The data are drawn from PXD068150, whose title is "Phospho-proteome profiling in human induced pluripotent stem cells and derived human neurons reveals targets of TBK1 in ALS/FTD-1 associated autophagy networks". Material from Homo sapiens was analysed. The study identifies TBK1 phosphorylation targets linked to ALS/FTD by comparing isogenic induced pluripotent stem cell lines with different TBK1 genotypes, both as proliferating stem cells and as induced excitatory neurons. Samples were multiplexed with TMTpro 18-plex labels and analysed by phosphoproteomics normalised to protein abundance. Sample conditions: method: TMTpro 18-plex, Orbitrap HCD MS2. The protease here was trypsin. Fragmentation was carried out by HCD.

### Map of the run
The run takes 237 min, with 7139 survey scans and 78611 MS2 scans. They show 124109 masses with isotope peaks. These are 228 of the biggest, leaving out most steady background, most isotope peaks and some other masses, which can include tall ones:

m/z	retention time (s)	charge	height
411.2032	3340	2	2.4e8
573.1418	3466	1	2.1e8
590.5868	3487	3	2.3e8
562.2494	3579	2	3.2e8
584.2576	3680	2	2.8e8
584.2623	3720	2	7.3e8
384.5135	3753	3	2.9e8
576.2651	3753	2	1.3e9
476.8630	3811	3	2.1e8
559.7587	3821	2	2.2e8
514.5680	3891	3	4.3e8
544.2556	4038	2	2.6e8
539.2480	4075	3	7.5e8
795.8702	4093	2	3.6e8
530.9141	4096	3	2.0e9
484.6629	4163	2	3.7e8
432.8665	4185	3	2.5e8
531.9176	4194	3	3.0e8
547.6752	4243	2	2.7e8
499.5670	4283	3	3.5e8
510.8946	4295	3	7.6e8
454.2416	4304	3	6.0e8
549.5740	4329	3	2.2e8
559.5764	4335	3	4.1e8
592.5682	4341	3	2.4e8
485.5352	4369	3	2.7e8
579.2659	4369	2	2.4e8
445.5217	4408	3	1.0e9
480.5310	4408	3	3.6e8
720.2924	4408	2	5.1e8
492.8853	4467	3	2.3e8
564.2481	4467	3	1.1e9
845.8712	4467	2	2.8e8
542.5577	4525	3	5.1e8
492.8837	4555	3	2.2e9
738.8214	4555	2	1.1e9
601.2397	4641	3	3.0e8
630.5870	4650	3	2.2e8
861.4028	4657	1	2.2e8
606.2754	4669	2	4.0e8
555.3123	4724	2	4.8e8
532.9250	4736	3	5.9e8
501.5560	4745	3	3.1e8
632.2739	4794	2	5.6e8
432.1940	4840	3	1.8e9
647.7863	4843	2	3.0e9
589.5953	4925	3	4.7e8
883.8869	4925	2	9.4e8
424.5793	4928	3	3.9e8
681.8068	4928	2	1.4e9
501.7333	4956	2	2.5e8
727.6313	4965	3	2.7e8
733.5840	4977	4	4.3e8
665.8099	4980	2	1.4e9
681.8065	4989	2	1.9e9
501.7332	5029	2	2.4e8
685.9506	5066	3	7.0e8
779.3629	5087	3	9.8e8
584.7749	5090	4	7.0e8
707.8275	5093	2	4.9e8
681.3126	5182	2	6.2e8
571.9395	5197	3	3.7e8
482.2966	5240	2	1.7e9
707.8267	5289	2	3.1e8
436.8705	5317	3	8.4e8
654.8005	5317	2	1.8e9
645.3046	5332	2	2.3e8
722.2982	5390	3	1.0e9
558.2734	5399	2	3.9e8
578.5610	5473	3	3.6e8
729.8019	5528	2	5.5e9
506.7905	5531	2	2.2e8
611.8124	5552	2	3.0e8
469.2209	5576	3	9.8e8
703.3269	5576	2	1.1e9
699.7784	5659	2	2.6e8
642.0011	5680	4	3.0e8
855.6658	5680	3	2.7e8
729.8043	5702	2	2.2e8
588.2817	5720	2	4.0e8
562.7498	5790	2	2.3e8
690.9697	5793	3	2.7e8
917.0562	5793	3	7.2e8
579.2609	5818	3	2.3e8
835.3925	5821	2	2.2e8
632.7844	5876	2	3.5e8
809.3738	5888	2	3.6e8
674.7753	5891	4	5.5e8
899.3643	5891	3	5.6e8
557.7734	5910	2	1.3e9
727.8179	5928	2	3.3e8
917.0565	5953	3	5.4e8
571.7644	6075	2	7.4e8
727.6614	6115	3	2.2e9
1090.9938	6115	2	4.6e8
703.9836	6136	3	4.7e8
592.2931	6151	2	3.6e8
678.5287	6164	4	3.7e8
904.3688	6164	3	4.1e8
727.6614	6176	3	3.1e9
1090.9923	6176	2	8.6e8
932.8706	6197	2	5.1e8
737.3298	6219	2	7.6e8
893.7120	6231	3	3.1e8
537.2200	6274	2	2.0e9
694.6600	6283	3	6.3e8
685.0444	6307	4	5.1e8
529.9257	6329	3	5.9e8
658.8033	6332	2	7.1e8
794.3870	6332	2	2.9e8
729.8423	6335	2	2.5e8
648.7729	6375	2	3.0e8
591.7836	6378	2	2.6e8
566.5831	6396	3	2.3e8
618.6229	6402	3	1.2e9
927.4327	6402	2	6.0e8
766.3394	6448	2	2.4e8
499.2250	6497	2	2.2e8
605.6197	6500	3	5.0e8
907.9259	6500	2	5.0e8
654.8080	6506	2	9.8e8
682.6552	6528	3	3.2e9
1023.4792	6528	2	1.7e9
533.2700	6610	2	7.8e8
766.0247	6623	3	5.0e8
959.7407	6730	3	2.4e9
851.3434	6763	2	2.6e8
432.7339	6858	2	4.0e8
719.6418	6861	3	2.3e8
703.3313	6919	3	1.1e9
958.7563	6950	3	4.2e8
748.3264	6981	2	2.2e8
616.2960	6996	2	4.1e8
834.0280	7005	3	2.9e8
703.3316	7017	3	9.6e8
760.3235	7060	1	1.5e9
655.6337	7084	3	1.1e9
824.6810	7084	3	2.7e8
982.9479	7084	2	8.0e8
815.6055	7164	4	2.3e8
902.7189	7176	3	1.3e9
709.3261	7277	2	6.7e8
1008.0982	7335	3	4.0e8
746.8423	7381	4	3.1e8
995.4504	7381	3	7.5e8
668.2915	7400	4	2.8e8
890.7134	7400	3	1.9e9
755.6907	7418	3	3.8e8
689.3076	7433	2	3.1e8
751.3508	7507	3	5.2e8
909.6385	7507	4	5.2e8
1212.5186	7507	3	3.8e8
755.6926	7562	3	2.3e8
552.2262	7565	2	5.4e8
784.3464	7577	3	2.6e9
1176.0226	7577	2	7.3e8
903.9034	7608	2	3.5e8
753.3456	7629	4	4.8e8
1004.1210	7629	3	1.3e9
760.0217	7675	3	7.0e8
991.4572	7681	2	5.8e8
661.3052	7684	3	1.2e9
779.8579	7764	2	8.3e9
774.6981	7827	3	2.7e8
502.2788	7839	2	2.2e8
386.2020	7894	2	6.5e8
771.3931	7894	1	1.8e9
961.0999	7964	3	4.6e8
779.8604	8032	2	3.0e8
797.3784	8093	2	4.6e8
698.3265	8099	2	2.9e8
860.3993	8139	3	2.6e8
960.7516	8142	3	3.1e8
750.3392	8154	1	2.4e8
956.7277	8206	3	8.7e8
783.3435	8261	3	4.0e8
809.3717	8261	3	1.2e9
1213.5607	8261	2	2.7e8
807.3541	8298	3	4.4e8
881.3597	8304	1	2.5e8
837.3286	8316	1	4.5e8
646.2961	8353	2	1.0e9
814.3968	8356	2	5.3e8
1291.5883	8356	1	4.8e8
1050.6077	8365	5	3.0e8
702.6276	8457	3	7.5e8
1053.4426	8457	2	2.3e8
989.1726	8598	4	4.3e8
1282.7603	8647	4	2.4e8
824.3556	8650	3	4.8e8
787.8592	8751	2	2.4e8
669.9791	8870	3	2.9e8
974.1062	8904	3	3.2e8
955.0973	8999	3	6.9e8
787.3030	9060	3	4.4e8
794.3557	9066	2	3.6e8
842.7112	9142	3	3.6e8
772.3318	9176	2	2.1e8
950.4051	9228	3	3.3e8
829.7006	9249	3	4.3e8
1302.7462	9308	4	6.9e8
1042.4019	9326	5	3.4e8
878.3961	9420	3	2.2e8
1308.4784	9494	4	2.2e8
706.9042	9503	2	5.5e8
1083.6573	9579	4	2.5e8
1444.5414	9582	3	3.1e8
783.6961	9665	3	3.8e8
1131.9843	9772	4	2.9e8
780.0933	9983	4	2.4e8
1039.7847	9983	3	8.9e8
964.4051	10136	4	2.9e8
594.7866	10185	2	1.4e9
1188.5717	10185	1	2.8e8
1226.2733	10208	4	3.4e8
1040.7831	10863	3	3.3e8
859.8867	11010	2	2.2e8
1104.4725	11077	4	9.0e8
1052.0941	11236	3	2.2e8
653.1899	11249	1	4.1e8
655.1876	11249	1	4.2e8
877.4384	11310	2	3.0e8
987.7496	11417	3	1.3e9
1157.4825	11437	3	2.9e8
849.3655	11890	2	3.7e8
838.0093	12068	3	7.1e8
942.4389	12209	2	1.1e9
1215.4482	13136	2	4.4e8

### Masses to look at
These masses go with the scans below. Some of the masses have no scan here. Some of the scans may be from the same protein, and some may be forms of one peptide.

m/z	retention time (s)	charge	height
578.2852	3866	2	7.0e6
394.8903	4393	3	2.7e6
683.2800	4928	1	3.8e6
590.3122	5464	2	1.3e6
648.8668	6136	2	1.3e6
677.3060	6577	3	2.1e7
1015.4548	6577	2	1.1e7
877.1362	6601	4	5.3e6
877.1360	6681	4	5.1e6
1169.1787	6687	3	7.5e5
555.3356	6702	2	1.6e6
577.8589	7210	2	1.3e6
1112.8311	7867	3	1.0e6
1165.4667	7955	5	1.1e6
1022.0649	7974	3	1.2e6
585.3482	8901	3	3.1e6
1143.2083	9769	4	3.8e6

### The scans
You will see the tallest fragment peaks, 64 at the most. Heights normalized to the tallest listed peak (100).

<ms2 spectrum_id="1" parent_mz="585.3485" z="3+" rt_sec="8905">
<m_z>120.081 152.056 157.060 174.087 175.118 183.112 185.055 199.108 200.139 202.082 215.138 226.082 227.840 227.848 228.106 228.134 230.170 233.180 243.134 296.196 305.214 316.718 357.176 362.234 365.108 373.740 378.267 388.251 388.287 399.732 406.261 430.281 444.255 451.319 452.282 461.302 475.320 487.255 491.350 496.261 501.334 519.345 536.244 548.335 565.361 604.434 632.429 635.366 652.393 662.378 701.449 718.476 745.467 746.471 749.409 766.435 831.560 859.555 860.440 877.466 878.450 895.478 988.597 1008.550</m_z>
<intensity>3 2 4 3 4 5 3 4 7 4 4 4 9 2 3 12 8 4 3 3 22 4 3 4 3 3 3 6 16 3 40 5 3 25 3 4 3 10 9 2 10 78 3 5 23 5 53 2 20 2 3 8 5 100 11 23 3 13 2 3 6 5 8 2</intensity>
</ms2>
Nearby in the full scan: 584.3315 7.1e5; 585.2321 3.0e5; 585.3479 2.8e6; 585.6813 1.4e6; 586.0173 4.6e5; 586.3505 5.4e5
Interpreted peaks: y1 +K[TMTpro] at 451.319; y2 +N at 565.361; y3 +S at 652.393; y4 +N at 766.435; y5 +E at 895.478; b1 +[TMTpro]-T at 406.261; b2 +I at 519.345; b3 +L at 632.429; b4 +N at 746.471; b5 +L at 859.555; b6 +E at 988.597; y2-NH3 at 548.335; y3-NH3 at 635.366; y4-NH3 at 749.409; y5-H2O at 877.466; y5-NH3 at 878.450; b2-H2O at 501.334; a1 at 378.267; a2 at 491.350; a3 at 604.434; a4 at 718.476; a5 at 831.560; int NS-CO at 174.087; int LN-CO at 200.139; int NS at 202.082; int LE-CO at 215.138; int LN at 228.134; int LE at 243.134; int NLE at 357.176; whole tag at 305.214
Peptide candidates:
1. [TMTpro]-TILNLENSNK[TMTpro]: confident, 99%
Source protein: Cell division cycle and apoptosis regulator protein 1 (CCAR1, Q8IX12)

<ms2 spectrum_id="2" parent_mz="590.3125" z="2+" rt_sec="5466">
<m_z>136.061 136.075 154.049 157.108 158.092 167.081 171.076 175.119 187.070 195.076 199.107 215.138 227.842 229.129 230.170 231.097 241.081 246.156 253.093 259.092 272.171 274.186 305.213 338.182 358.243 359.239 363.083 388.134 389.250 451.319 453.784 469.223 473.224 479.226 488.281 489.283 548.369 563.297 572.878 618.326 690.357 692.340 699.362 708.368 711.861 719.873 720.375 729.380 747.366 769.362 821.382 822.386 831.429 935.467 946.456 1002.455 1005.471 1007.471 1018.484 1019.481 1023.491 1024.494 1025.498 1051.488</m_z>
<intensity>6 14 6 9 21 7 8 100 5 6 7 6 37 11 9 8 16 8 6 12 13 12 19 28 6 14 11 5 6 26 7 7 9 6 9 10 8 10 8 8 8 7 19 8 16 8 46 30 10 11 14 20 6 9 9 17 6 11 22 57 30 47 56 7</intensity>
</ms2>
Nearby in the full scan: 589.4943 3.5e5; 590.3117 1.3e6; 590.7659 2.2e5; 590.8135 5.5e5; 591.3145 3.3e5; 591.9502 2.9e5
Interpreted peaks: y1 +R at 175.119; y2 +A at 246.156; y3 +L at 359.239; y4 +E at 488.281; b2 +[TMTpro]-EE at 563.297; b3 +E at 692.340; b4 +E at 821.382; y1-H2O at 157.108; y1-NH3 at 158.092; y2-NH3 at 229.129; whole tag at 305.213
Peptide candidates:
1. [TMTpro]-EEEELAR: confident, 99%
Source protein: GRB10-interacting GYF protein 2 (GIGYF2, Q6Y7W6) (or a close relative)

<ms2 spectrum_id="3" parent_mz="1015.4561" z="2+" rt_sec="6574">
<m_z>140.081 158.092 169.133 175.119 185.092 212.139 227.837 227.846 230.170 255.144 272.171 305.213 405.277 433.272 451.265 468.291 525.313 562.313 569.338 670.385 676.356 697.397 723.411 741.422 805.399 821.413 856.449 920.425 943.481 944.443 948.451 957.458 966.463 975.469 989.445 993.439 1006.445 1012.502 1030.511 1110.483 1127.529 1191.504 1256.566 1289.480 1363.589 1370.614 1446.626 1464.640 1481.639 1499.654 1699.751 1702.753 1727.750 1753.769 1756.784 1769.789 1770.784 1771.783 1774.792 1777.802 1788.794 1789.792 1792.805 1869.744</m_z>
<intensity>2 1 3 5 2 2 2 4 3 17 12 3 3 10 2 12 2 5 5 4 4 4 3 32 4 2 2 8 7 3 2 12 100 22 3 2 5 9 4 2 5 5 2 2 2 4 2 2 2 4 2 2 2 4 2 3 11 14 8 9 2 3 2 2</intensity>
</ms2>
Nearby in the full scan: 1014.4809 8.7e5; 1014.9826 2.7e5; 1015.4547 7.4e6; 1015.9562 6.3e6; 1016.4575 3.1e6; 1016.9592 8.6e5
Interpreted peaks: y1 +R at 175.119; y2 +P at 272.171; y4 +PV at 468.291; y5 +T at 569.338; y6 +T at 670.385; y7 +A at 741.422; y8 +D at 856.449; y9 +S at 943.481; y10 +S[Phospho] at 1110.483; b1 +[TMTpro]-Q at 433.272; b2 +E at 562.313; b3 +N at 676.356; b4 +E at 805.399; b5 +D at 920.425; b8 +S[Phospho]SD at 1289.480; y1-NH3 at 158.092; y2-NH3 at 255.144; y4-NH3 at 451.265; y7-H2O at 723.411; y10-H3PO4 at 1012.502; y11-H3PO4 at 1127.529; y12-H3PO4 at 1256.566; y13-H3PO4 at 1370.614; y14-H3PO4 at 1499.654; b6-H3PO4 at 989.445; b8-H3PO4 at 1191.504; b10-H3PO4 at 1363.589; b11-H3PO4 at 1464.640; a1 at 405.277; prec-H3PO4(2+) at 966.463; prec-H2O(2+) at 1006.445; whole tag at 305.213
Peptide candidates:
1. [TMTpro]-QENEDS[Phospho]SDATTPVPR: confident, 98%
Source protein: Nuclear factor related to kappa-B-binding protein (NFRKB, Q6P4R8)

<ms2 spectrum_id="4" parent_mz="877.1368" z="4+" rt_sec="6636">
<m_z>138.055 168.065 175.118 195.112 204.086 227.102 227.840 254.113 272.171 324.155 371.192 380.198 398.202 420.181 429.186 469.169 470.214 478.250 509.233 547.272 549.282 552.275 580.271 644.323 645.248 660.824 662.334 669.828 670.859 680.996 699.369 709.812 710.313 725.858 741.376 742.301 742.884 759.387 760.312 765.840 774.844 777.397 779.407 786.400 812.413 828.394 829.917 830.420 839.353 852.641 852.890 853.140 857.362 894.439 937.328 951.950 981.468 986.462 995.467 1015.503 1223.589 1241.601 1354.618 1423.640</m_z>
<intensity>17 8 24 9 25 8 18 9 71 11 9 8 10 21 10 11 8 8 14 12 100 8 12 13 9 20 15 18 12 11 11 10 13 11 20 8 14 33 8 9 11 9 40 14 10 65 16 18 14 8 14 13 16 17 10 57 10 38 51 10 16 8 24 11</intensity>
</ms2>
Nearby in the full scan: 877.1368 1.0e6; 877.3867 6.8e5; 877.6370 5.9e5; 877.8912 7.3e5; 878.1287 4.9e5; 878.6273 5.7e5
Interpreted peaks: y1 +R at 175.118; y2 +P at 272.171; y6 at 760.312; y7 +P at 857.362; y7(2+) at 429.186; b2 +[TMTpro]-ED at 549.282; b9(2+) at 670.859; b10(2+) +G at 699.369; b11(2+) +S at 742.884; b12(2+) +S at 786.400; b13(2+) +S at 829.917; b14(2+) +E at 894.439; b15(2+) +D at 951.950; y4-H3PO4 at 478.250; y5-H2O at 645.248; y6-H3PO4 at 662.334; y6-H2O at 742.301; y7-H3PO4 at 759.387; y7-H2O at 839.353; y7-H3PO4(2+) at 380.198; y7-H2O(2+) at 420.181; y8-H3PO4 at 830.420; y10-H3PO4 at 1015.503; y12-H3PO4 at 1241.601; y13-H3PO4(2+) at 669.828; y13-H2O(2+) at 709.812; b12-H2O(2+) at 777.397; b16-H3PO4(2+) at 986.462; prec-H3PO4(4+) at 852.641; int PP at 195.112; int PE at 227.102; int PPE at 324.155; int PPEGQ at 509.233; int PPEGQA at 580.271; y13-H2O(2+) 13C at 710.313; prec-H3PO4(4+) 13C at 852.890; prec-H3PO4(4+) 13C2 at 853.140
Peptide candidates:
1. [TMTpro]-EDPQARPLEGSSSEDS[Phospho]PPEGQAPPSHS[Phospho]PR: confident, 98%
Source protein: General transcription factor 3C polypeptide 1 (GTF3C1, Q12789)

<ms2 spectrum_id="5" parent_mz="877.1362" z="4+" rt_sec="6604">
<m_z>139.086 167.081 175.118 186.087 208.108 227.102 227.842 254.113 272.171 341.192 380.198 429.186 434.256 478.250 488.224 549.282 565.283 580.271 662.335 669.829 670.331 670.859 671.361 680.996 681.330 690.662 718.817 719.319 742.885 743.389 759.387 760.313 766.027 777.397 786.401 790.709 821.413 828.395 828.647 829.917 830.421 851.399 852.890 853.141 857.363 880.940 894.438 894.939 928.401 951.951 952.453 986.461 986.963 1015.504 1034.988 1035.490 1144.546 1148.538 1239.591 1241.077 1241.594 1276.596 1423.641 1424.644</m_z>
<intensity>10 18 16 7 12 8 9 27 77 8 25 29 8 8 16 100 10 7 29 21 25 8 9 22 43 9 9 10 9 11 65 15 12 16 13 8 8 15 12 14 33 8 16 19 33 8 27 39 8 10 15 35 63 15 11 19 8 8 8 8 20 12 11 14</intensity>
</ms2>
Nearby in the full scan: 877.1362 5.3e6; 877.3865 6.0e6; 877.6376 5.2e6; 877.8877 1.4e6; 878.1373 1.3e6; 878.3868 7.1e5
Same precursor as scan 4. The peaks in common include that scan's b13(2+), b14(2+), b15(2+), y1, y2, y6, y7 and y7(2+).
Interpreted peaks: y1 +R at 175.118; y2 +P at 272.171; y6 at 760.313; y7 +P at 857.363; y7(2+) at 429.186; y8 +A at 928.401; y13(2+) at 718.817; b1 +[TMTpro]-E at 434.256; b2 +D at 549.282; b9(2+) at 670.859; b11(2+) +GS at 742.885; b12(2+) +S at 786.401; b13(2+) +S at 829.917; b14(2+) +E at 894.438; b15(2+) +D at 951.951; y3-H3PO4 at 341.192; y4-H3PO4 at 478.250; y5-H3PO4 at 565.283; y6-H3PO4 at 662.335; y7-H3PO4 at 759.387; y7-H3PO4(2+) at 380.198; y8-H3PO4 at 830.421; y10-H3PO4 at 1015.504; y11-H3PO4 at 1144.546; y12-H3PO4 at 1241.594; y13-H3PO4(2+) at 669.829; b12-H2O(2+) at 777.397; b16-H3PO4(2+) at 986.461; b17-H3PO4(2+) at 1034.988; int GQ at 186.087; int PE at 227.102; int PPEGQA at 580.271; y13-H3PO4(2+) 13C at 670.331; b9(2+) 13C at 671.361; y13(2+) 13C at 719.319; b11(2+) 13C at 743.389; b14(2+) 13C at 894.939; b15(2+) 13C at 952.453; b16-H3PO4(2+) 13C at 986.963; b17-H3PO4(2+) 13C at 1035.490
Peptide candidates:
1. [TMTpro]-EDPQARPLEGSSSEDS[Phospho]PPEGQAPPSHS[Phospho]PR: confident, 98%
Source protein: General transcription factor 3C polypeptide 1 (GTF3C1, Q12789)

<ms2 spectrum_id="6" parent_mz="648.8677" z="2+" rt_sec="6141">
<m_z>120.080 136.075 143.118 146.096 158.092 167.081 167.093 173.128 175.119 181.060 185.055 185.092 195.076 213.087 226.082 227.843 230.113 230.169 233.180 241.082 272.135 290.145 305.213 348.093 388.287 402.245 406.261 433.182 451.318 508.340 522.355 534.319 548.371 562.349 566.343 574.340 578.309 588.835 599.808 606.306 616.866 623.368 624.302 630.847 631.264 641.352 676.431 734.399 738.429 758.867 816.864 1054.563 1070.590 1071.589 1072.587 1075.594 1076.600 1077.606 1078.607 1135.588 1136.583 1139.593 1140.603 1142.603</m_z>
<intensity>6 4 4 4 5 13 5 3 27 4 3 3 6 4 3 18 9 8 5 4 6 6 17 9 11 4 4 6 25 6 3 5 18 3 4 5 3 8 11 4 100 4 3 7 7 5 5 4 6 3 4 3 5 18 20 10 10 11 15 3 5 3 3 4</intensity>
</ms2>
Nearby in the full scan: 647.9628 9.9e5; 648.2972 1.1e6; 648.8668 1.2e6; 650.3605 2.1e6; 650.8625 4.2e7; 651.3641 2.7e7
Interpreted peaks: y1 +R at 175.119; y3 +IN at 402.245; b1 +[TMTpro]-T at 406.261; b2 +Q at 534.319; y1-NH3 at 158.092; y2-NH3 at 272.135; prec-CH4SO(2+) at 616.866; whole tag at 305.213
Peptide candidates:
1. [TMTpro]-TQM[Oxidation]ITINR: probable, 90%
Source protein: Cell division cycle and apoptosis regulator protein 1 (CCAR1, Q8IX12)

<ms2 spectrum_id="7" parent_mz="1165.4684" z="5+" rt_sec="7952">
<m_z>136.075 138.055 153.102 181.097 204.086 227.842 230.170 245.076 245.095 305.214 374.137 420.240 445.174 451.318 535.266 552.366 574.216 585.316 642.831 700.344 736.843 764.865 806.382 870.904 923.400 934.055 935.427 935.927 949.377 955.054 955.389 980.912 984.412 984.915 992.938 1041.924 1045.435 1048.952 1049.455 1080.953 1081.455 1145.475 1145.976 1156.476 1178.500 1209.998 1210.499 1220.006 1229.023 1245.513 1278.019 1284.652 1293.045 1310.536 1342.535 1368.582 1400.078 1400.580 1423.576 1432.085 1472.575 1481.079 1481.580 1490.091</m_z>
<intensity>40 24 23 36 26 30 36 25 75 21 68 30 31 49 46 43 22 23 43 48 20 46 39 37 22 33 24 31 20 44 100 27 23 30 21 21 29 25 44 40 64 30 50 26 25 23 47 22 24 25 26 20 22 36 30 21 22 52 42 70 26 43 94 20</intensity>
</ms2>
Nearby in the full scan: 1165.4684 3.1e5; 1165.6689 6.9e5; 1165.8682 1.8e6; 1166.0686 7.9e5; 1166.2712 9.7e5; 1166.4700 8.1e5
Interpreted peaks: y1 +K[TMTpro] at 451.318; y2 +T at 552.366; y9(2+) at 736.843; y12(2+) +EED at 923.400; y13(2+) +D at 980.912; y14(2+) +E at 1045.435; y15(2+) +A at 1080.953; y16(2+) +E at 1145.475; y17(2+) +E at 1209.998; y18(2+) +A at 1245.513; y21(2+) +PM[Oxidation]E at 1432.085; y21(3+) at 955.054; b1 +[TMTpro]-D at 420.240; b2 +D at 535.266; b5(2+) +SK[TMTpro]D at 585.316; b6 +D at 1284.652; b6(2+) at 642.831; b7(2+) +D at 700.344; b8(2+) +E at 764.865; b11(2+) +T[Phospho]EE at 984.412; b12(2+) +D at 1041.924; b15(2+) +NNQ at 1220.006; b18(2+) +DEY at 1423.576; b19(2+) +D at 1481.079; y15-CH4SO(2+) at 1048.952; y21-CH4SO(2+) at 1400.078; b9-H3PO4(2+) at 806.382; b10-H3PO4(2+) at 870.904; b11-H3PO4(2+) at 935.427; b12-H3PO4(2+) at 992.938; b17-H3PO4(2+) at 1293.045; b19-NH3(2+) at 1472.575; int DE at 245.076; int PM[Oxidation] at 245.095; int PM[Oxidation]E at 374.137; int PM[Oxidation]EA at 445.174; int PM[Oxidation]EAE at 574.216; imm(Y) at 136.075; whole tag at 305.214; b11-H3PO4(2+) 13C at 935.927; y21(3+) 13C at 955.389; b11(2+) 13C at 984.915; y15-CH4SO(2+) 13C at 1049.455; y15(2+) 13C at 1081.455; y16(2+) 13C at 1145.976; y17(2+) 13C at 1210.499; y21-CH4SO(2+) 13C at 1400.580; b19(2+) 13C at 1481.580
Peptide candidates:
1. [TMTpro]-DDSK[TMTpro]DDDET[Phospho]EEDNNQDEYDPM[Oxidation]EAEEAEDEEDDRDEEEM[Oxidation]TK[TMTpro]: confident, 99%
Source protein: Cell division cycle and apoptosis regulator protein 1 (CCAR1, Q8IX12)

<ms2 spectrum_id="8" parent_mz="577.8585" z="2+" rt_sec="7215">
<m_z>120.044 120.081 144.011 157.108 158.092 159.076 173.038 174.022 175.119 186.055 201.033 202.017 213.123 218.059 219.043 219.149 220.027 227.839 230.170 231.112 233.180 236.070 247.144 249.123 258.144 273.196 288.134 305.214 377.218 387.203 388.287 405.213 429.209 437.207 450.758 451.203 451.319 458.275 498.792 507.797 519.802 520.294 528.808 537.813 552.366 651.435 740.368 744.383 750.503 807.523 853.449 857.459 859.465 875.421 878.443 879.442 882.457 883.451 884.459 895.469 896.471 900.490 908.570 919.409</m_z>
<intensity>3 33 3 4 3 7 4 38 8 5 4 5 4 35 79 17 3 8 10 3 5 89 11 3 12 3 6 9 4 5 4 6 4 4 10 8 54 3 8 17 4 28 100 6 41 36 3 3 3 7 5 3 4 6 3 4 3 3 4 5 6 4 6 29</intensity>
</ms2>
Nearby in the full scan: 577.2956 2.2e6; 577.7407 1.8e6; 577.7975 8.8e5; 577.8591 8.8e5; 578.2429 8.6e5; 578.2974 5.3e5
Interpreted peaks: y1 +K[TMTpro] at 451.319; y2 +T at 552.366; y3 +V at 651.435; y4 +V at 750.503; y5 +G at 807.523; y6 +T at 908.570; b2 +VF at 247.144; b4 +TG at 405.213; b4-H2O at 387.203; a2 at 219.149; a4 at 377.218; int TGV at 258.144; imm(F) at 120.081; whole tag at 305.214
Peptide candidates:
1. VFTGVVTK[TMTpro]: confident, 99%
Source protein: Cell division cycle and apoptosis regulator protein 1 (CCAR1, Q8IX12)

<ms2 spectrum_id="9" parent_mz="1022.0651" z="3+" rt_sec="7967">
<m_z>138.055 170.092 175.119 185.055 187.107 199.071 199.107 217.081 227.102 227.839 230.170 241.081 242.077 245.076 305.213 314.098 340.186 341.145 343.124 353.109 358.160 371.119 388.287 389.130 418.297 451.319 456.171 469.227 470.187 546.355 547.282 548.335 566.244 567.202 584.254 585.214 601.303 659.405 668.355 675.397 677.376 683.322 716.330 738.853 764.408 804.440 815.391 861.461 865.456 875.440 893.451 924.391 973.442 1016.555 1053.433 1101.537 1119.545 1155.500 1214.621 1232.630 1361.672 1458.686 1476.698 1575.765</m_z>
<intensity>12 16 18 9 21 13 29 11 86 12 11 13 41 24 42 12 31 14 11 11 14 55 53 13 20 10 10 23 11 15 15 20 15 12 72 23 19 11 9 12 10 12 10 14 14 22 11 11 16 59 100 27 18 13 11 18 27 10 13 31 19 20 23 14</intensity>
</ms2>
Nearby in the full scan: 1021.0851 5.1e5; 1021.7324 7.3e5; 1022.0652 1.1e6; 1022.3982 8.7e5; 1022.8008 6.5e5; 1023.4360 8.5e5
Interpreted peaks: y1 +R at 175.119; b1 +[TMTpro]-L at 418.297; b2 +Q at 546.355; b3 +E at 675.397; b4 +E at 804.440; b5 +G at 861.461; y6-CH4SO at 601.303; y7-CH4SO at 716.330; whole tag at 305.213
Peptide candidates:
1. [TMTpro]-LQEEGGGS[Phospho]DEEETGS[Phospho]PSEDGM[Oxidation]QSAR at M+2: unlikely, 25%
2. [TMTpro]-LQEEGGGSDEEETGS[Phospho]PS[Phospho]EDGM[Oxidation]QSAR at M+2: unlikely, 10%
3. [TMTpro]-LQEEGGGS[Phospho]DEEET[Phospho]GSPSEDGM[Oxidation]QSAR at M+2: unlikely, 5%
4. [TMTpro]-LQEEGGGSDEEET[Phospho]GS[Phospho]PSEDGM[Oxidation]QSAR at M+2: unlikely, 5%
The doubt is over which residue is modified.
Source protein: Periodic tryptophan protein 1 homolog (PWP1, Q13610), if the peptide is right

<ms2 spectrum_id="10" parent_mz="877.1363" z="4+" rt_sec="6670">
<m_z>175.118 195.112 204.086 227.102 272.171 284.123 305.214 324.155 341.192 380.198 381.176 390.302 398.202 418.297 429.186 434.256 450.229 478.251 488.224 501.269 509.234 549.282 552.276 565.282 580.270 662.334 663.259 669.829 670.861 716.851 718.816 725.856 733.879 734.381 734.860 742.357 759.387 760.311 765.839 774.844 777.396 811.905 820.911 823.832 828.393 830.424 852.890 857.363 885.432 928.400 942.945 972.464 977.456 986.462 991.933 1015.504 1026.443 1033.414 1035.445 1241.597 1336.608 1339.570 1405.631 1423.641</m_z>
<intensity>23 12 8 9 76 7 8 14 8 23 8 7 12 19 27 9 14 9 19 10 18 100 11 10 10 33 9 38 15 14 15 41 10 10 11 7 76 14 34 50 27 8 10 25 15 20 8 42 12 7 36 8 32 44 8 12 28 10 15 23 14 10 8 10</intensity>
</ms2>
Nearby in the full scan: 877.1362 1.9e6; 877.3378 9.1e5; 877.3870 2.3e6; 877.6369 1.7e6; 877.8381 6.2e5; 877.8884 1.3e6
The same precursor as scan 5. A modification may sit on another residue here, which would move the fragments between the two sites. The peaks in common include scan 5's b9(2+), y1, y2, y6, y7, y7(2+), y8 and y13(2+).
Interpreted peaks: y1 +R at 175.118; y2 +P at 272.171; y5 +SHS[Phospho] at 663.259; y6 +P at 760.311; y7 +P at 857.363; y7(2+) at 429.186; y8 +A at 928.400; y12 at 1339.570; y13(2+) +P at 718.816; b1 +[TMTpro]-E at 434.256; b2 +D at 549.282; b6(2+) at 501.269; b9(2+) +PLE at 670.861; b15(2+) at 991.933; b16(2+) +S at 1035.445; y3-H3PO4 at 341.192; y4-H3PO4 at 478.251; y5-H3PO4 at 565.282; y6-H3PO4 at 662.334; y7-H3PO4 at 759.387; y7-H3PO4(2+) at 380.198; y8-H3PO4 at 830.424; y10-H3PO4 at 1015.504; y12-H3PO4 at 1241.597; y13-H3PO4(2+) at 669.829; b11-H3PO4(2+) at 733.879; b12-H3PO4(2+) at 777.396; b13-H3PO4(2+) at 820.911; b14-H3PO4(2+) at 885.432; b15-H3PO4(2+) at 942.945; b16-H3PO4(2+) at 986.462; b16-H2O(2+) at 1026.443; int PP at 195.112; int PE at 227.102; int PEG at 284.123; int PPE at 324.155; int PPEG at 381.176; int PPEGQ at 509.234; int PPEGQA at 580.270; whole tag at 305.214; b11-H3PO4(2+) 13C at 734.381
Peptide candidates:
1. [TMTpro]-EDPQARPLEGS[Phospho]SSEDSPPEGQAPPSHS[Phospho]PR: likely, 80%
2. [TMTpro]-EDPQARPLEGSS[Phospho]SEDSPPEGQAPPSHS[Phospho]PR: unlikely, 15%
The doubt is over which residue is modified.
Source protein: General transcription factor 3C polypeptide 1 (GTF3C1, Q12789)

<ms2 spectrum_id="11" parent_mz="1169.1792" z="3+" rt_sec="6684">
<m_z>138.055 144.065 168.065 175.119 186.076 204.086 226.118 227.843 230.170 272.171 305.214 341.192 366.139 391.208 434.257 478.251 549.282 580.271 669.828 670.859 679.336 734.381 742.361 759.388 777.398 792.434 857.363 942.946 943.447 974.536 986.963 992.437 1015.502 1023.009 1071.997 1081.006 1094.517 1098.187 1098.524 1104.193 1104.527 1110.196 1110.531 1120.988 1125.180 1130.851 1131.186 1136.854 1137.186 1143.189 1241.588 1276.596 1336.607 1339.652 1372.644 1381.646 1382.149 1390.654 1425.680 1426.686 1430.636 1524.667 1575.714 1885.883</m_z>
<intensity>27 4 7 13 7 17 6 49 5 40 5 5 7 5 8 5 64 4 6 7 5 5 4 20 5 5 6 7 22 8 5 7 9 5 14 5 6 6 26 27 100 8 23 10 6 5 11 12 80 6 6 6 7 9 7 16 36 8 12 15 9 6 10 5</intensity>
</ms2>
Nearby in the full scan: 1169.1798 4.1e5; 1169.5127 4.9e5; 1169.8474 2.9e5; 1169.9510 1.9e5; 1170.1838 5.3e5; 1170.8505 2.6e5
The same neutral mass as scan 5, at another charge. A modification may sit on another residue here, which would move the fragments between the two sites. The peaks in common include scan 5's b1, b2, b9(2+), y1, y2 and y7.
Interpreted peaks: y1 +R at 175.119; y2 +P at 272.171; y7 at 857.363; b1 +[TMTpro]-E at 434.257; b2 +D at 549.282; b9(2+) at 670.859; y3-H3PO4 at 341.192; y4-H3PO4 at 478.251; y7-H3PO4 at 759.388; y10-H3PO4 at 1015.502; y13-H3PO4(2+) at 669.828; y14-H3PO4 at 1425.680; b12-H3PO4(2+) at 777.398; b15-H3PO4(2+) at 942.946; int PPEGQA at 580.271; whole tag at 305.214; y14-H3PO4 13C at 1426.686
Peptide candidates:
1. [TMTpro]-EDPQARPLEGSS[Phospho]SEDSPPEGQAPPSHS[Phospho]PR: possible, 50%
2. [TMTpro]-EDPQARPLEGS[Phospho]SSEDSPPEGQAPPSHS[Phospho]PR: unlikely, 30%
3. [TMTpro]-EDPQARPLEGSSS[Phospho]EDSPPEGQAPPSHS[Phospho]PR: unlikely, 5%
The doubt is over which residue is modified.
Source protein: General transcription factor 3C polypeptide 1 (GTF3C1, Q12789)

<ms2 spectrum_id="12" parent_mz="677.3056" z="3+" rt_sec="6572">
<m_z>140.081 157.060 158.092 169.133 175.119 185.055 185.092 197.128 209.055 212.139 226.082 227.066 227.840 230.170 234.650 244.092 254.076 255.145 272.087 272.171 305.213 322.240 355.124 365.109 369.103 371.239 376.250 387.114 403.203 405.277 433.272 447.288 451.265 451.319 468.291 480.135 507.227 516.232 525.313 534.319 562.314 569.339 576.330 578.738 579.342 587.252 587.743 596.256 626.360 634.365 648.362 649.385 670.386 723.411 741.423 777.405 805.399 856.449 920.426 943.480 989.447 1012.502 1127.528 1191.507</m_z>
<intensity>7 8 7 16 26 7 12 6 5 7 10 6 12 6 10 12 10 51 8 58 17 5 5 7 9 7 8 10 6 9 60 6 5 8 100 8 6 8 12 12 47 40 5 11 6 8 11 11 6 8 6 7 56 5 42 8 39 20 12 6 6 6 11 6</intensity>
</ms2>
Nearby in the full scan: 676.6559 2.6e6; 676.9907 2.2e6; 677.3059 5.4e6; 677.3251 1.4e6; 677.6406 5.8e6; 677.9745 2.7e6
Same neutral mass as scan 3, in a different charge state and at about the same time. Recurring here: scan 3's y1, y2, y4, y5, y6, y7, y8 and y9.
Interpreted peaks: y1 +R at 175.119; y2 +P at 272.171; y3 +V at 371.239; y4 +P at 468.291; y4(2+) at 234.650; y5 +T at 569.339; y6 +T at 670.386; y7 +A at 741.423; y8 +D at 856.449; y9 +S at 943.480; b1 +[TMTpro]-Q at 433.272; b2 +E at 562.314; b4 +NE at 805.399; b5 +D at 920.426; y1-NH3 at 158.092; y2-NH3 at 255.145; y4-NH3 at 451.265; y7-H2O at 723.411; y10-H3PO4 at 1012.502; y11-H3PO4 at 1127.528; b6-H3PO4 at 989.447; b8-H3PO4 at 1191.507; a1 at 405.277; a2 at 534.319; a3 at 648.362; a4 at 777.405; int PV-CO at 169.133; int PV at 197.128; int EN-H2O at 226.082; int EN at 244.092; whole tag at 305.213
Peptide candidates:
1. [TMTpro]-QENEDS[Phospho]SDATTPVPR: probable, 90%
2. [TMTpro]-QENEDSS[Phospho]DATTPVPR: unlikely, 5%
The doubt is over which residue is modified.
Source protein: Nuclear factor related to kappa-B-binding protein (NFRKB, Q6P4R8)

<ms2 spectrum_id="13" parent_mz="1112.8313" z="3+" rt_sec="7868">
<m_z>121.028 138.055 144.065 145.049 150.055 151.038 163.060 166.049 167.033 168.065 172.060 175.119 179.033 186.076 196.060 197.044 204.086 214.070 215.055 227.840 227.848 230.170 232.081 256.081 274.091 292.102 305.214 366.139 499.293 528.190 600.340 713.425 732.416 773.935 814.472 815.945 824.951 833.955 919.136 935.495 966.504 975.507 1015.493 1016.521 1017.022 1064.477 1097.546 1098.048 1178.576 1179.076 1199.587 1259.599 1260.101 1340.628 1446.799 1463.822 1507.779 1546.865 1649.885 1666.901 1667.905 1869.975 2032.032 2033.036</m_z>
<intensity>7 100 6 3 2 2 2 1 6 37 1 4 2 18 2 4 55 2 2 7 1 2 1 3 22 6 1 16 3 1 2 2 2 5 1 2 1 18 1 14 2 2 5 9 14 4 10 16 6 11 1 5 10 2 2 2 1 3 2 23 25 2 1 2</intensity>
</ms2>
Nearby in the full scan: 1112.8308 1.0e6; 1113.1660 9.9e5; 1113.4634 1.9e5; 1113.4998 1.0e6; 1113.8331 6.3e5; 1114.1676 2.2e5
Interpreted peaks: y1 +R at 175.119; b2 +[TMTpro]-GH at 499.293; b3 +T at 600.340; b4 +L at 713.425; b5 +T at 814.472; oxonium HexNAc fragment at 138.055; oxonium HexNAc fragment at 144.065; oxonium HexNAc-2H2O at 168.065; oxonium HexNAc-H2O at 186.076; oxonium HexNAc at 204.086; oxonium NeuAc-H2O at 274.091; oxonium NeuAc at 292.102; oxonium HexHexNAc at 366.139; oxonium Hex2HexNAc at 528.190; Y0(2+) at 732.416; Y1(2+) at 833.955; Y2(2+) at 935.495; Y3(2+) at 1016.521; Y4(2+) at 1097.546; Y5(2+) at 1178.576; Y0 at 1463.822; Y1 at 1666.901; Y2 at 1869.975; Y3 at 2032.032; whole tag at 305.214; Y3(2+) 13C at 1017.022; Y4(2+) 13C at 1098.048; Y5(2+) 13C at 1179.076; Y1 13C at 1667.905; Y3 13C at 2033.036
Peptide candidates:
1. [TMTpro]-GHTLTLN[Glycan:HexNAc3Hex6NeuAc1]FTR: probable, 90%
Source protein: Lysosome-associated membrane glycoprotein 1 (LAMP1, P11279)

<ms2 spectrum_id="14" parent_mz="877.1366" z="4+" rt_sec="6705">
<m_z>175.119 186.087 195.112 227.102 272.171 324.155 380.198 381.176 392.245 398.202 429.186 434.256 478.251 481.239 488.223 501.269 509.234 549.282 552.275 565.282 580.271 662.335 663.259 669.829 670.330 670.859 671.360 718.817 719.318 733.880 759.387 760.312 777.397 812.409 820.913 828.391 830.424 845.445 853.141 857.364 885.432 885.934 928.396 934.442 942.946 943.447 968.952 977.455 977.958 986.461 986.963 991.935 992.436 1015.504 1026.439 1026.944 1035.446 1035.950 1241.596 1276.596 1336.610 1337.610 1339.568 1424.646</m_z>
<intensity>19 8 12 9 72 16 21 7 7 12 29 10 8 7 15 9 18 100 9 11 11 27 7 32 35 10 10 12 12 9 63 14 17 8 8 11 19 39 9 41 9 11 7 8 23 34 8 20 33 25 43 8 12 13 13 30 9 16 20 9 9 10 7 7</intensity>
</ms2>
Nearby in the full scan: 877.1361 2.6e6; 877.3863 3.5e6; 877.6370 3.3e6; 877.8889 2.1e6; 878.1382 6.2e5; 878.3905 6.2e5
Same precursor as scan 4. A modification may sit on another residue here, which would move the fragments between the two sites. Recurring here: scan 4's b2, b9(2+), y1, y2, y6, y7 and y7(2+).
Interpreted peaks: y1 +R at 175.119; y2 +P at 272.171; y5 +SHS[Phospho] at 663.259; y6 +P at 760.312; y7 +P at 857.364; y7(2+) at 429.186; y8 +A at 928.396; y12 at 1339.568; y13(2+) +P at 718.817; b1 +[TMTpro]-E at 434.256; b2 +D at 549.282; b6(2+) at 501.269; b9(2+) +PLE at 670.859; b15(2+) at 991.935; b16(2+) +S at 1035.446; y4-H3PO4 at 478.251; y5-H3PO4 at 565.282; y6-H3PO4 at 662.335; y7-H3PO4 at 759.387; y7-H3PO4(2+) at 380.198; y8-H3PO4 at 830.424; y10-H3PO4 at 1015.504; y12-H3PO4 at 1241.596; y13-H3PO4(2+) at 669.829; b11-H3PO4(2+) at 733.880; b12-H3PO4(2+) at 777.397; b13-H3PO4(2+) at 820.913; b14-H3PO4(2+) at 885.432; b15-H3PO4(2+) at 942.946; b16-H3PO4(2+) at 986.461; b16-H2O(2+) at 1026.439; b16-NH3(2+) at 1026.944; int GQ at 186.087; int PP at 195.112; int PE at 227.102; int PPE at 324.155; int PPEG at 381.176; int PPEGQ at 509.234; int PPEGQA at 580.271; y13-H3PO4(2+) 13C at 670.330; b9(2+) 13C at 671.360; y13(2+) 13C at 719.318; b14-H3PO4(2+) 13C at 885.934; b15-H3PO4(2+) 13C at 943.447; b16-H3PO4(2+) 13C at 986.963; b15(2+) 13C at 992.436; b16(2+) 13C at 1035.950
Peptide candidates:
1. [TMTpro]-EDPQARPLEGS[Phospho]SSEDSPPEGQAPPSHS[Phospho]PR: likely, 80%
2. [TMTpro]-EDPQARPLEGSS[Phospho]SEDSPPEGQAPPSHS[Phospho]PR: unlikely, 15%
The doubt is over which residue is modified.
Source protein: General transcription factor 3C polypeptide 1 (GTF3C1, Q12789)

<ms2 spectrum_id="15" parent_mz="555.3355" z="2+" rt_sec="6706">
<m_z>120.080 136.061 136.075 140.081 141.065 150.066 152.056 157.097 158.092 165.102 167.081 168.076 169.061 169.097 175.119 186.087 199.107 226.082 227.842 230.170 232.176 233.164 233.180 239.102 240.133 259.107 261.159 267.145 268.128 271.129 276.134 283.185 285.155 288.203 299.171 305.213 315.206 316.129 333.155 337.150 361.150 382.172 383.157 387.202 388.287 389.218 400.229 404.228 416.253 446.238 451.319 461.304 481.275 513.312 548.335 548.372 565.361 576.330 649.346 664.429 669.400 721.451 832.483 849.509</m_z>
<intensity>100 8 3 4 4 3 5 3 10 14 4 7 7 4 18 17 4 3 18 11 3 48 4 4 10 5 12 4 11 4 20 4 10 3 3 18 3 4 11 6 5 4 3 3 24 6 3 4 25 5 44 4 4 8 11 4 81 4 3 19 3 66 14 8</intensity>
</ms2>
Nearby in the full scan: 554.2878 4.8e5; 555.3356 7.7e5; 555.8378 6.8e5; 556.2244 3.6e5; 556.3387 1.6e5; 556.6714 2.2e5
Interpreted peaks: y1 +K[TMTpro] at 451.319; y2 +N at 565.361; y3 +V at 664.429; y4 +G at 721.451; y5 +Q at 849.509; b2 +LF at 261.159; b3 +Q at 389.218; b4 +G at 446.238; y2-NH3 at 548.335; y5-NH3 at 832.483; a2 at 233.164; int GV at 157.097; int QG-CO at 158.092; int QG at 186.087; int FQ at 276.134; int QGV at 285.155; int FQG at 333.155; imm(F) at 120.080; whole tag at 305.213
Peptide candidates:
1. LFQGVNK[TMTpro]: probable, 95%
Source protein: GRB10-interacting GYF protein 2 (GIGYF2, Q6Y7W6)

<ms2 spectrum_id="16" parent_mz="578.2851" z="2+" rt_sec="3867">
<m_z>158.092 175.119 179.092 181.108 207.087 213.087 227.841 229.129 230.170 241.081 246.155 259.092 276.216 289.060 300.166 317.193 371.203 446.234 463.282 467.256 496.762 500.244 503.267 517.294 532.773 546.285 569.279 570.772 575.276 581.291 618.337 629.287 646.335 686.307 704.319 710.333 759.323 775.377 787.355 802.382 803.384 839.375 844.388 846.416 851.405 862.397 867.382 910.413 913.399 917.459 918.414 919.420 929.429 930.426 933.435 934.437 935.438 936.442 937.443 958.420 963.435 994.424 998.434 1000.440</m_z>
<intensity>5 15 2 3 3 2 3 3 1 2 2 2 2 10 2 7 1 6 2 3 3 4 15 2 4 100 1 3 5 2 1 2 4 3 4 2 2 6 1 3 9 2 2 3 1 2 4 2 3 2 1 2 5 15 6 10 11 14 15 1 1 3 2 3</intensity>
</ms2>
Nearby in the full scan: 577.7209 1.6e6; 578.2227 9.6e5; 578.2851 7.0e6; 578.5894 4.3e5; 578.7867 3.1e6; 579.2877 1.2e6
Interpreted peaks: y1 +R at 175.119; y2 +A at 246.155; y3 +A at 317.193; y4 +E at 446.234; y5 +E at 575.276; y6 +E at 704.319; b2 +[TMTpro]-M[Oxidation]E at 581.291; b3 +E at 710.333; b4 +E at 839.375; b5 +A at 910.413; y1-NH3 at 158.092; y2-NH3 at 229.129; y3-NH3 at 300.166; y6-H2O at 686.307; b2-CH4SO at 517.294; b3-CH4SO at 646.335; b4-CH4SO at 775.377; b5-CH4SO at 846.416; b6-H2O at 963.435; prec-CH4SO(2+) at 546.285; prec-H2O(2+) at 569.279
Peptide candidates:
1. [TMTpro]-M[Oxidation]EEEAAR: confident, 99%
Source protein: GRB10-interacting GYF protein 2 (GIGYF2, Q6Y7W6)

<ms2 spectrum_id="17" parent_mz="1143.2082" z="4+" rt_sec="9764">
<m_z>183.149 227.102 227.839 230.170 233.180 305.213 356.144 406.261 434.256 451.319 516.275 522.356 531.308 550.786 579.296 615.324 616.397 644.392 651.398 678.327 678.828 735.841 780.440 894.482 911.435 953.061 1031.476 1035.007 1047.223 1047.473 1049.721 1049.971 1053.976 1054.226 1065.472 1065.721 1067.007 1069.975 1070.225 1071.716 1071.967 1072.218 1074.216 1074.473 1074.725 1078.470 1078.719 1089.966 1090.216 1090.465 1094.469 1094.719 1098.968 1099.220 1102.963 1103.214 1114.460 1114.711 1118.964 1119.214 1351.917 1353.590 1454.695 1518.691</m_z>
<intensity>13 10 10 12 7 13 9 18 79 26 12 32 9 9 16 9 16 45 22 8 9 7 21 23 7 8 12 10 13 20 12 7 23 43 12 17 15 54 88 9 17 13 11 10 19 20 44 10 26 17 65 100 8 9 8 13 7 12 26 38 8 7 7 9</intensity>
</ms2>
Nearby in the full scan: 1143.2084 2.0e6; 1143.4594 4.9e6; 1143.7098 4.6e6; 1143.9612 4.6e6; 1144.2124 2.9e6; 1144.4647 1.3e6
Interpreted peaks: y1 +K[TMTpro] at 451.319; y2 +A at 522.356; y3 +E at 651.398; y4 +E at 780.440; y5 +N at 894.482; y6(2+) +H at 516.275; b1 +[TMTpro]-E at 434.256; b2 +P at 531.308; b3 +I at 644.392; b10 at 1518.691; b12(2+) +FR at 911.435; b15(2+) +PVD at 1067.007; y7-H3PO4(2+) at 550.786; y8-H3PO4(2+) at 579.296; b10-CH4SO at 1454.695; a1 at 406.261; a3 at 616.397; int PEE at 356.144; whole tag at 305.213
Peptide candidates:
1. [TMTpro]-EPIPEEQEM[Oxidation]DFRPVDEGEEC[Carbamidomethyl]S[Phospho]DS[Phospho]EGS[Phospho]HNEEAK[TMTpro]: likely, 80%
Source protein: GRB10-interacting GYF protein 2 (GIGYF2, Q6Y7W6), if the peptide is right

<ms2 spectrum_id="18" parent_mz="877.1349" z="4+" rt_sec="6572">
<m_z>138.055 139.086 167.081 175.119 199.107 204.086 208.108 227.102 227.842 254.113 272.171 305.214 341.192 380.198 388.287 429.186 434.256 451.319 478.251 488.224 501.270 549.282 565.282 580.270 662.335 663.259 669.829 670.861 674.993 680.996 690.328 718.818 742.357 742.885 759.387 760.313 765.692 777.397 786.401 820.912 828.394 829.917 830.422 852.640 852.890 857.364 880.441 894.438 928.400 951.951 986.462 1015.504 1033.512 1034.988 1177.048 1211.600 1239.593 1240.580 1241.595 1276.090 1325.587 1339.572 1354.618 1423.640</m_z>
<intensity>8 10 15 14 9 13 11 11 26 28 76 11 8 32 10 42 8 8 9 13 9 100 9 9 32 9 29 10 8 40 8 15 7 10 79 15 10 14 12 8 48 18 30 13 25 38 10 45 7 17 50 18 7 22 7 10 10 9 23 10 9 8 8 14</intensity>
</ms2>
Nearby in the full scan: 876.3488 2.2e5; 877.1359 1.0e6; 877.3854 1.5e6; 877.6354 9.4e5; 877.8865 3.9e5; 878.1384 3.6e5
Same precursor as scan 5. The peaks in common include scan 5's b15(2+), y1, y2, y6, y7, y7(2+), y8 and y13(2+).
Interpreted peaks: y1 +R at 175.119; y2 +P at 272.171; y5 +SHS[Phospho] at 663.259; y6 +P at 760.313; y7 +P at 857.364; y7(2+) at 429.186; y8 +A at 928.400; y12 at 1339.572; y13(2+) +P at 718.818; b1 +[TMTpro]-E at 434.256; b2 +D at 549.282; b6(2+) at 501.270; b9(2+) +PLE at 670.861; b11(2+) +GS at 742.885; b12(2+) +S at 786.401; b13(2+) +S at 829.917; b14(2+) +E at 894.438; b15(2+) +D at 951.951; y3-H3PO4 at 341.192; y4-H3PO4 at 478.251; y5-H3PO4 at 565.282; y6-H3PO4 at 662.335; y7-H3PO4 at 759.387; y7-H3PO4(2+) at 380.198; y8-H3PO4 at 830.422; y10-H3PO4 at 1015.504; y12-H3PO4 at 1241.595; y13-H3PO4(2+) at 669.829; b12-H2O(2+) at 777.397; b13-H2O(2+) at 820.912; b16-H3PO4(2+) at 986.462; b17-H3PO4(2+) at 1034.988; b21-H3PO4(2+) at 1240.580; b22-H3PO4(2+) at 1276.090; prec-H3PO4(4+) at 852.640; int PE-CO at 199.107; int PE at 227.102; int PPEGQA at 580.270; whole tag at 305.214; prec-H3PO4(4+) 13C at 852.890
Peptide candidates:
1. [TMTpro]-EDPQARPLEGSSSEDS[Phospho]PPEGQAPPSHS[Phospho]PR: confident, 98%
Source protein: General transcription factor 3C polypeptide 1 (GTF3C1, Q12789)

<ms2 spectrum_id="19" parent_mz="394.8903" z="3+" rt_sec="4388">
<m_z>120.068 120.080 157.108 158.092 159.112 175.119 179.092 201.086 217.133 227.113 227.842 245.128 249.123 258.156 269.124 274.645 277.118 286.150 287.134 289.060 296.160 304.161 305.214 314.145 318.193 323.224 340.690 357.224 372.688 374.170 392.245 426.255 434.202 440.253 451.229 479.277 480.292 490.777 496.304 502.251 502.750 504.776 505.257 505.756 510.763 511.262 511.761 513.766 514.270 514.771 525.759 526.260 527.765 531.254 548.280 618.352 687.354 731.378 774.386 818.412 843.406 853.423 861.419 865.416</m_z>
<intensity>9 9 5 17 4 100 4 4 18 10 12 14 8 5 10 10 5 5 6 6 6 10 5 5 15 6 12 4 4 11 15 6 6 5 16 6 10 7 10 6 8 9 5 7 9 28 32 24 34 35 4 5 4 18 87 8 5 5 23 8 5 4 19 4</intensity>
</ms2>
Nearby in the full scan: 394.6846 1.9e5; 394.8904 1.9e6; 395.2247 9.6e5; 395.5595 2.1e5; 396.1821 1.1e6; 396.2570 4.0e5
Interpreted peaks: y1 +R at 175.119; y2 +E at 304.161; y3 +F at 451.229; y4 +P at 548.280; y4(2+) at 274.645; b1 +[TMTpro]-S at 392.245; b2 +S at 479.277; b3(2+) +R at 318.193; b5(2+) +PF at 440.253; b6(2+) +E at 504.776; y1-H2O at 157.108; y1-NH3 at 158.092; y2-H2O at 286.150; y2-NH3 at 287.134; y3-NH3 at 434.202; y4-NH3 at 531.254; y5-NH3 at 687.354; y6-NH3 at 774.386; b3-NH3 at 618.352; int PF-CO at 217.133; int PF at 245.128; int FE-CO at 249.123; int FE at 277.118; int PFE at 374.170; imm(F) at 120.080; whole tag at 305.214
Peptide candidates:
1. [TMTpro]-SSRPFER: confident, 99%
Source protein: General transcription factor 3C polypeptide 1 (GTF3C1, Q12789)

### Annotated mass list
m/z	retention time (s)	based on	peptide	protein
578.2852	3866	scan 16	[TMTpro]-M[Oxidation]EEEAAR	GIGYF2
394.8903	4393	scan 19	[TMTpro]-SSRPFER	GTF3C1
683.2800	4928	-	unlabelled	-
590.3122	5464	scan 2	[TMTpro]-EEEELAR	GIGYF2 (or a close relative)
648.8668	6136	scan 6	[TMTpro]-TQM[Oxidation]ITINR	CCAR1
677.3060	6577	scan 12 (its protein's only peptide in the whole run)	[TMTpro]-QENEDS[Phospho]SDATTPVPR (site uncertain)	NFRKB (rests on one peptide)
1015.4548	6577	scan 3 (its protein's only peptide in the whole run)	[TMTpro]-QENEDS[Phospho]SDATTPVPR	NFRKB (rests on one peptide)
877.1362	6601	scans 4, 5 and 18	[TMTpro]-EDPQARPLEGSSSEDS[Phospho]PPEGQAPPSHS[Phospho]PR	GTF3C1
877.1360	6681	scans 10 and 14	[TMTpro]-EDPQARPLEGS[Phospho]SSEDSPPEGQAPPSHS[Phospho]PR (site uncertain)	GTF3C1
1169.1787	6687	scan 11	[TMTpro]-EDPQARPLEGSS[Phospho]SEDSPPEGQAPPSHS[Phospho]PR (site uncertain)	GTF3C1
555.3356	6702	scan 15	LFQGVNK[TMTpro]	GIGYF2
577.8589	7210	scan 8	VFTGVVTK[TMTpro]	CCAR1
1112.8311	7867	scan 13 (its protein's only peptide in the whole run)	[TMTpro]-GHTLTLN[Glycan:HexNAc3Hex6NeuAc1]FTR	LAMP1 (rests on one peptide)
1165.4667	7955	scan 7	[TMTpro]-DDSK[TMTpro]DDDET[Phospho]EEDNNQDEYDPM[Oxidation]EAEEAEDEEDDRDEEEM[Oxidation]TK[TMTpro]	CCAR1
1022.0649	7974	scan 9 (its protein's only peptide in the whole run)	[TMTpro]-LQEEGGGS[Phospho]DEEETGS[Phospho]PSEDGM[Oxidation]QSAR at M+2 (only a guess)	PWP1, if the peptide is right (rests on one peptide)
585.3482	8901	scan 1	[TMTpro]-TILNLENSNK[TMTpro]	CCAR1
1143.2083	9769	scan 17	[TMTpro]-EPIPEEQEM[Oxidation]DFRPVDEGEEC[Carbamidomethyl]S[Phospho]DS[Phospho]EGS[Phospho]HNEEAK[TMTpro] (uncertain)	GIGYF2, if the peptide is right

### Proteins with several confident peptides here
- Scans 1, 6, 7 and 8: 4 peptides of Cell division cycle and apoptosis regulator protein 1 (CCAR1, Q8IX12). These scans cover residues 149-156, 853-892, 916-923 and 1068-1077 of its 1150 residues.
- Scans 2, 15 and 16: 3 peptides of GRB10-interacting GYF protein 2 (GIGYF2, Q6Y7W6). These scans cover residues 781-787, 868-874 and 1124-1130 of its 1299 residues. 1 of the peptides could also come from a close relative. Scan 17 may belong here too.
- Scans 4, 5, 10, 11, 14, 18 and 19: 2 peptides of General transcription factor 3C polypeptide 1 (GTF3C1, Q12789). These scans cover residues 1017-1023 and 1830-1858 of its 2109 residues.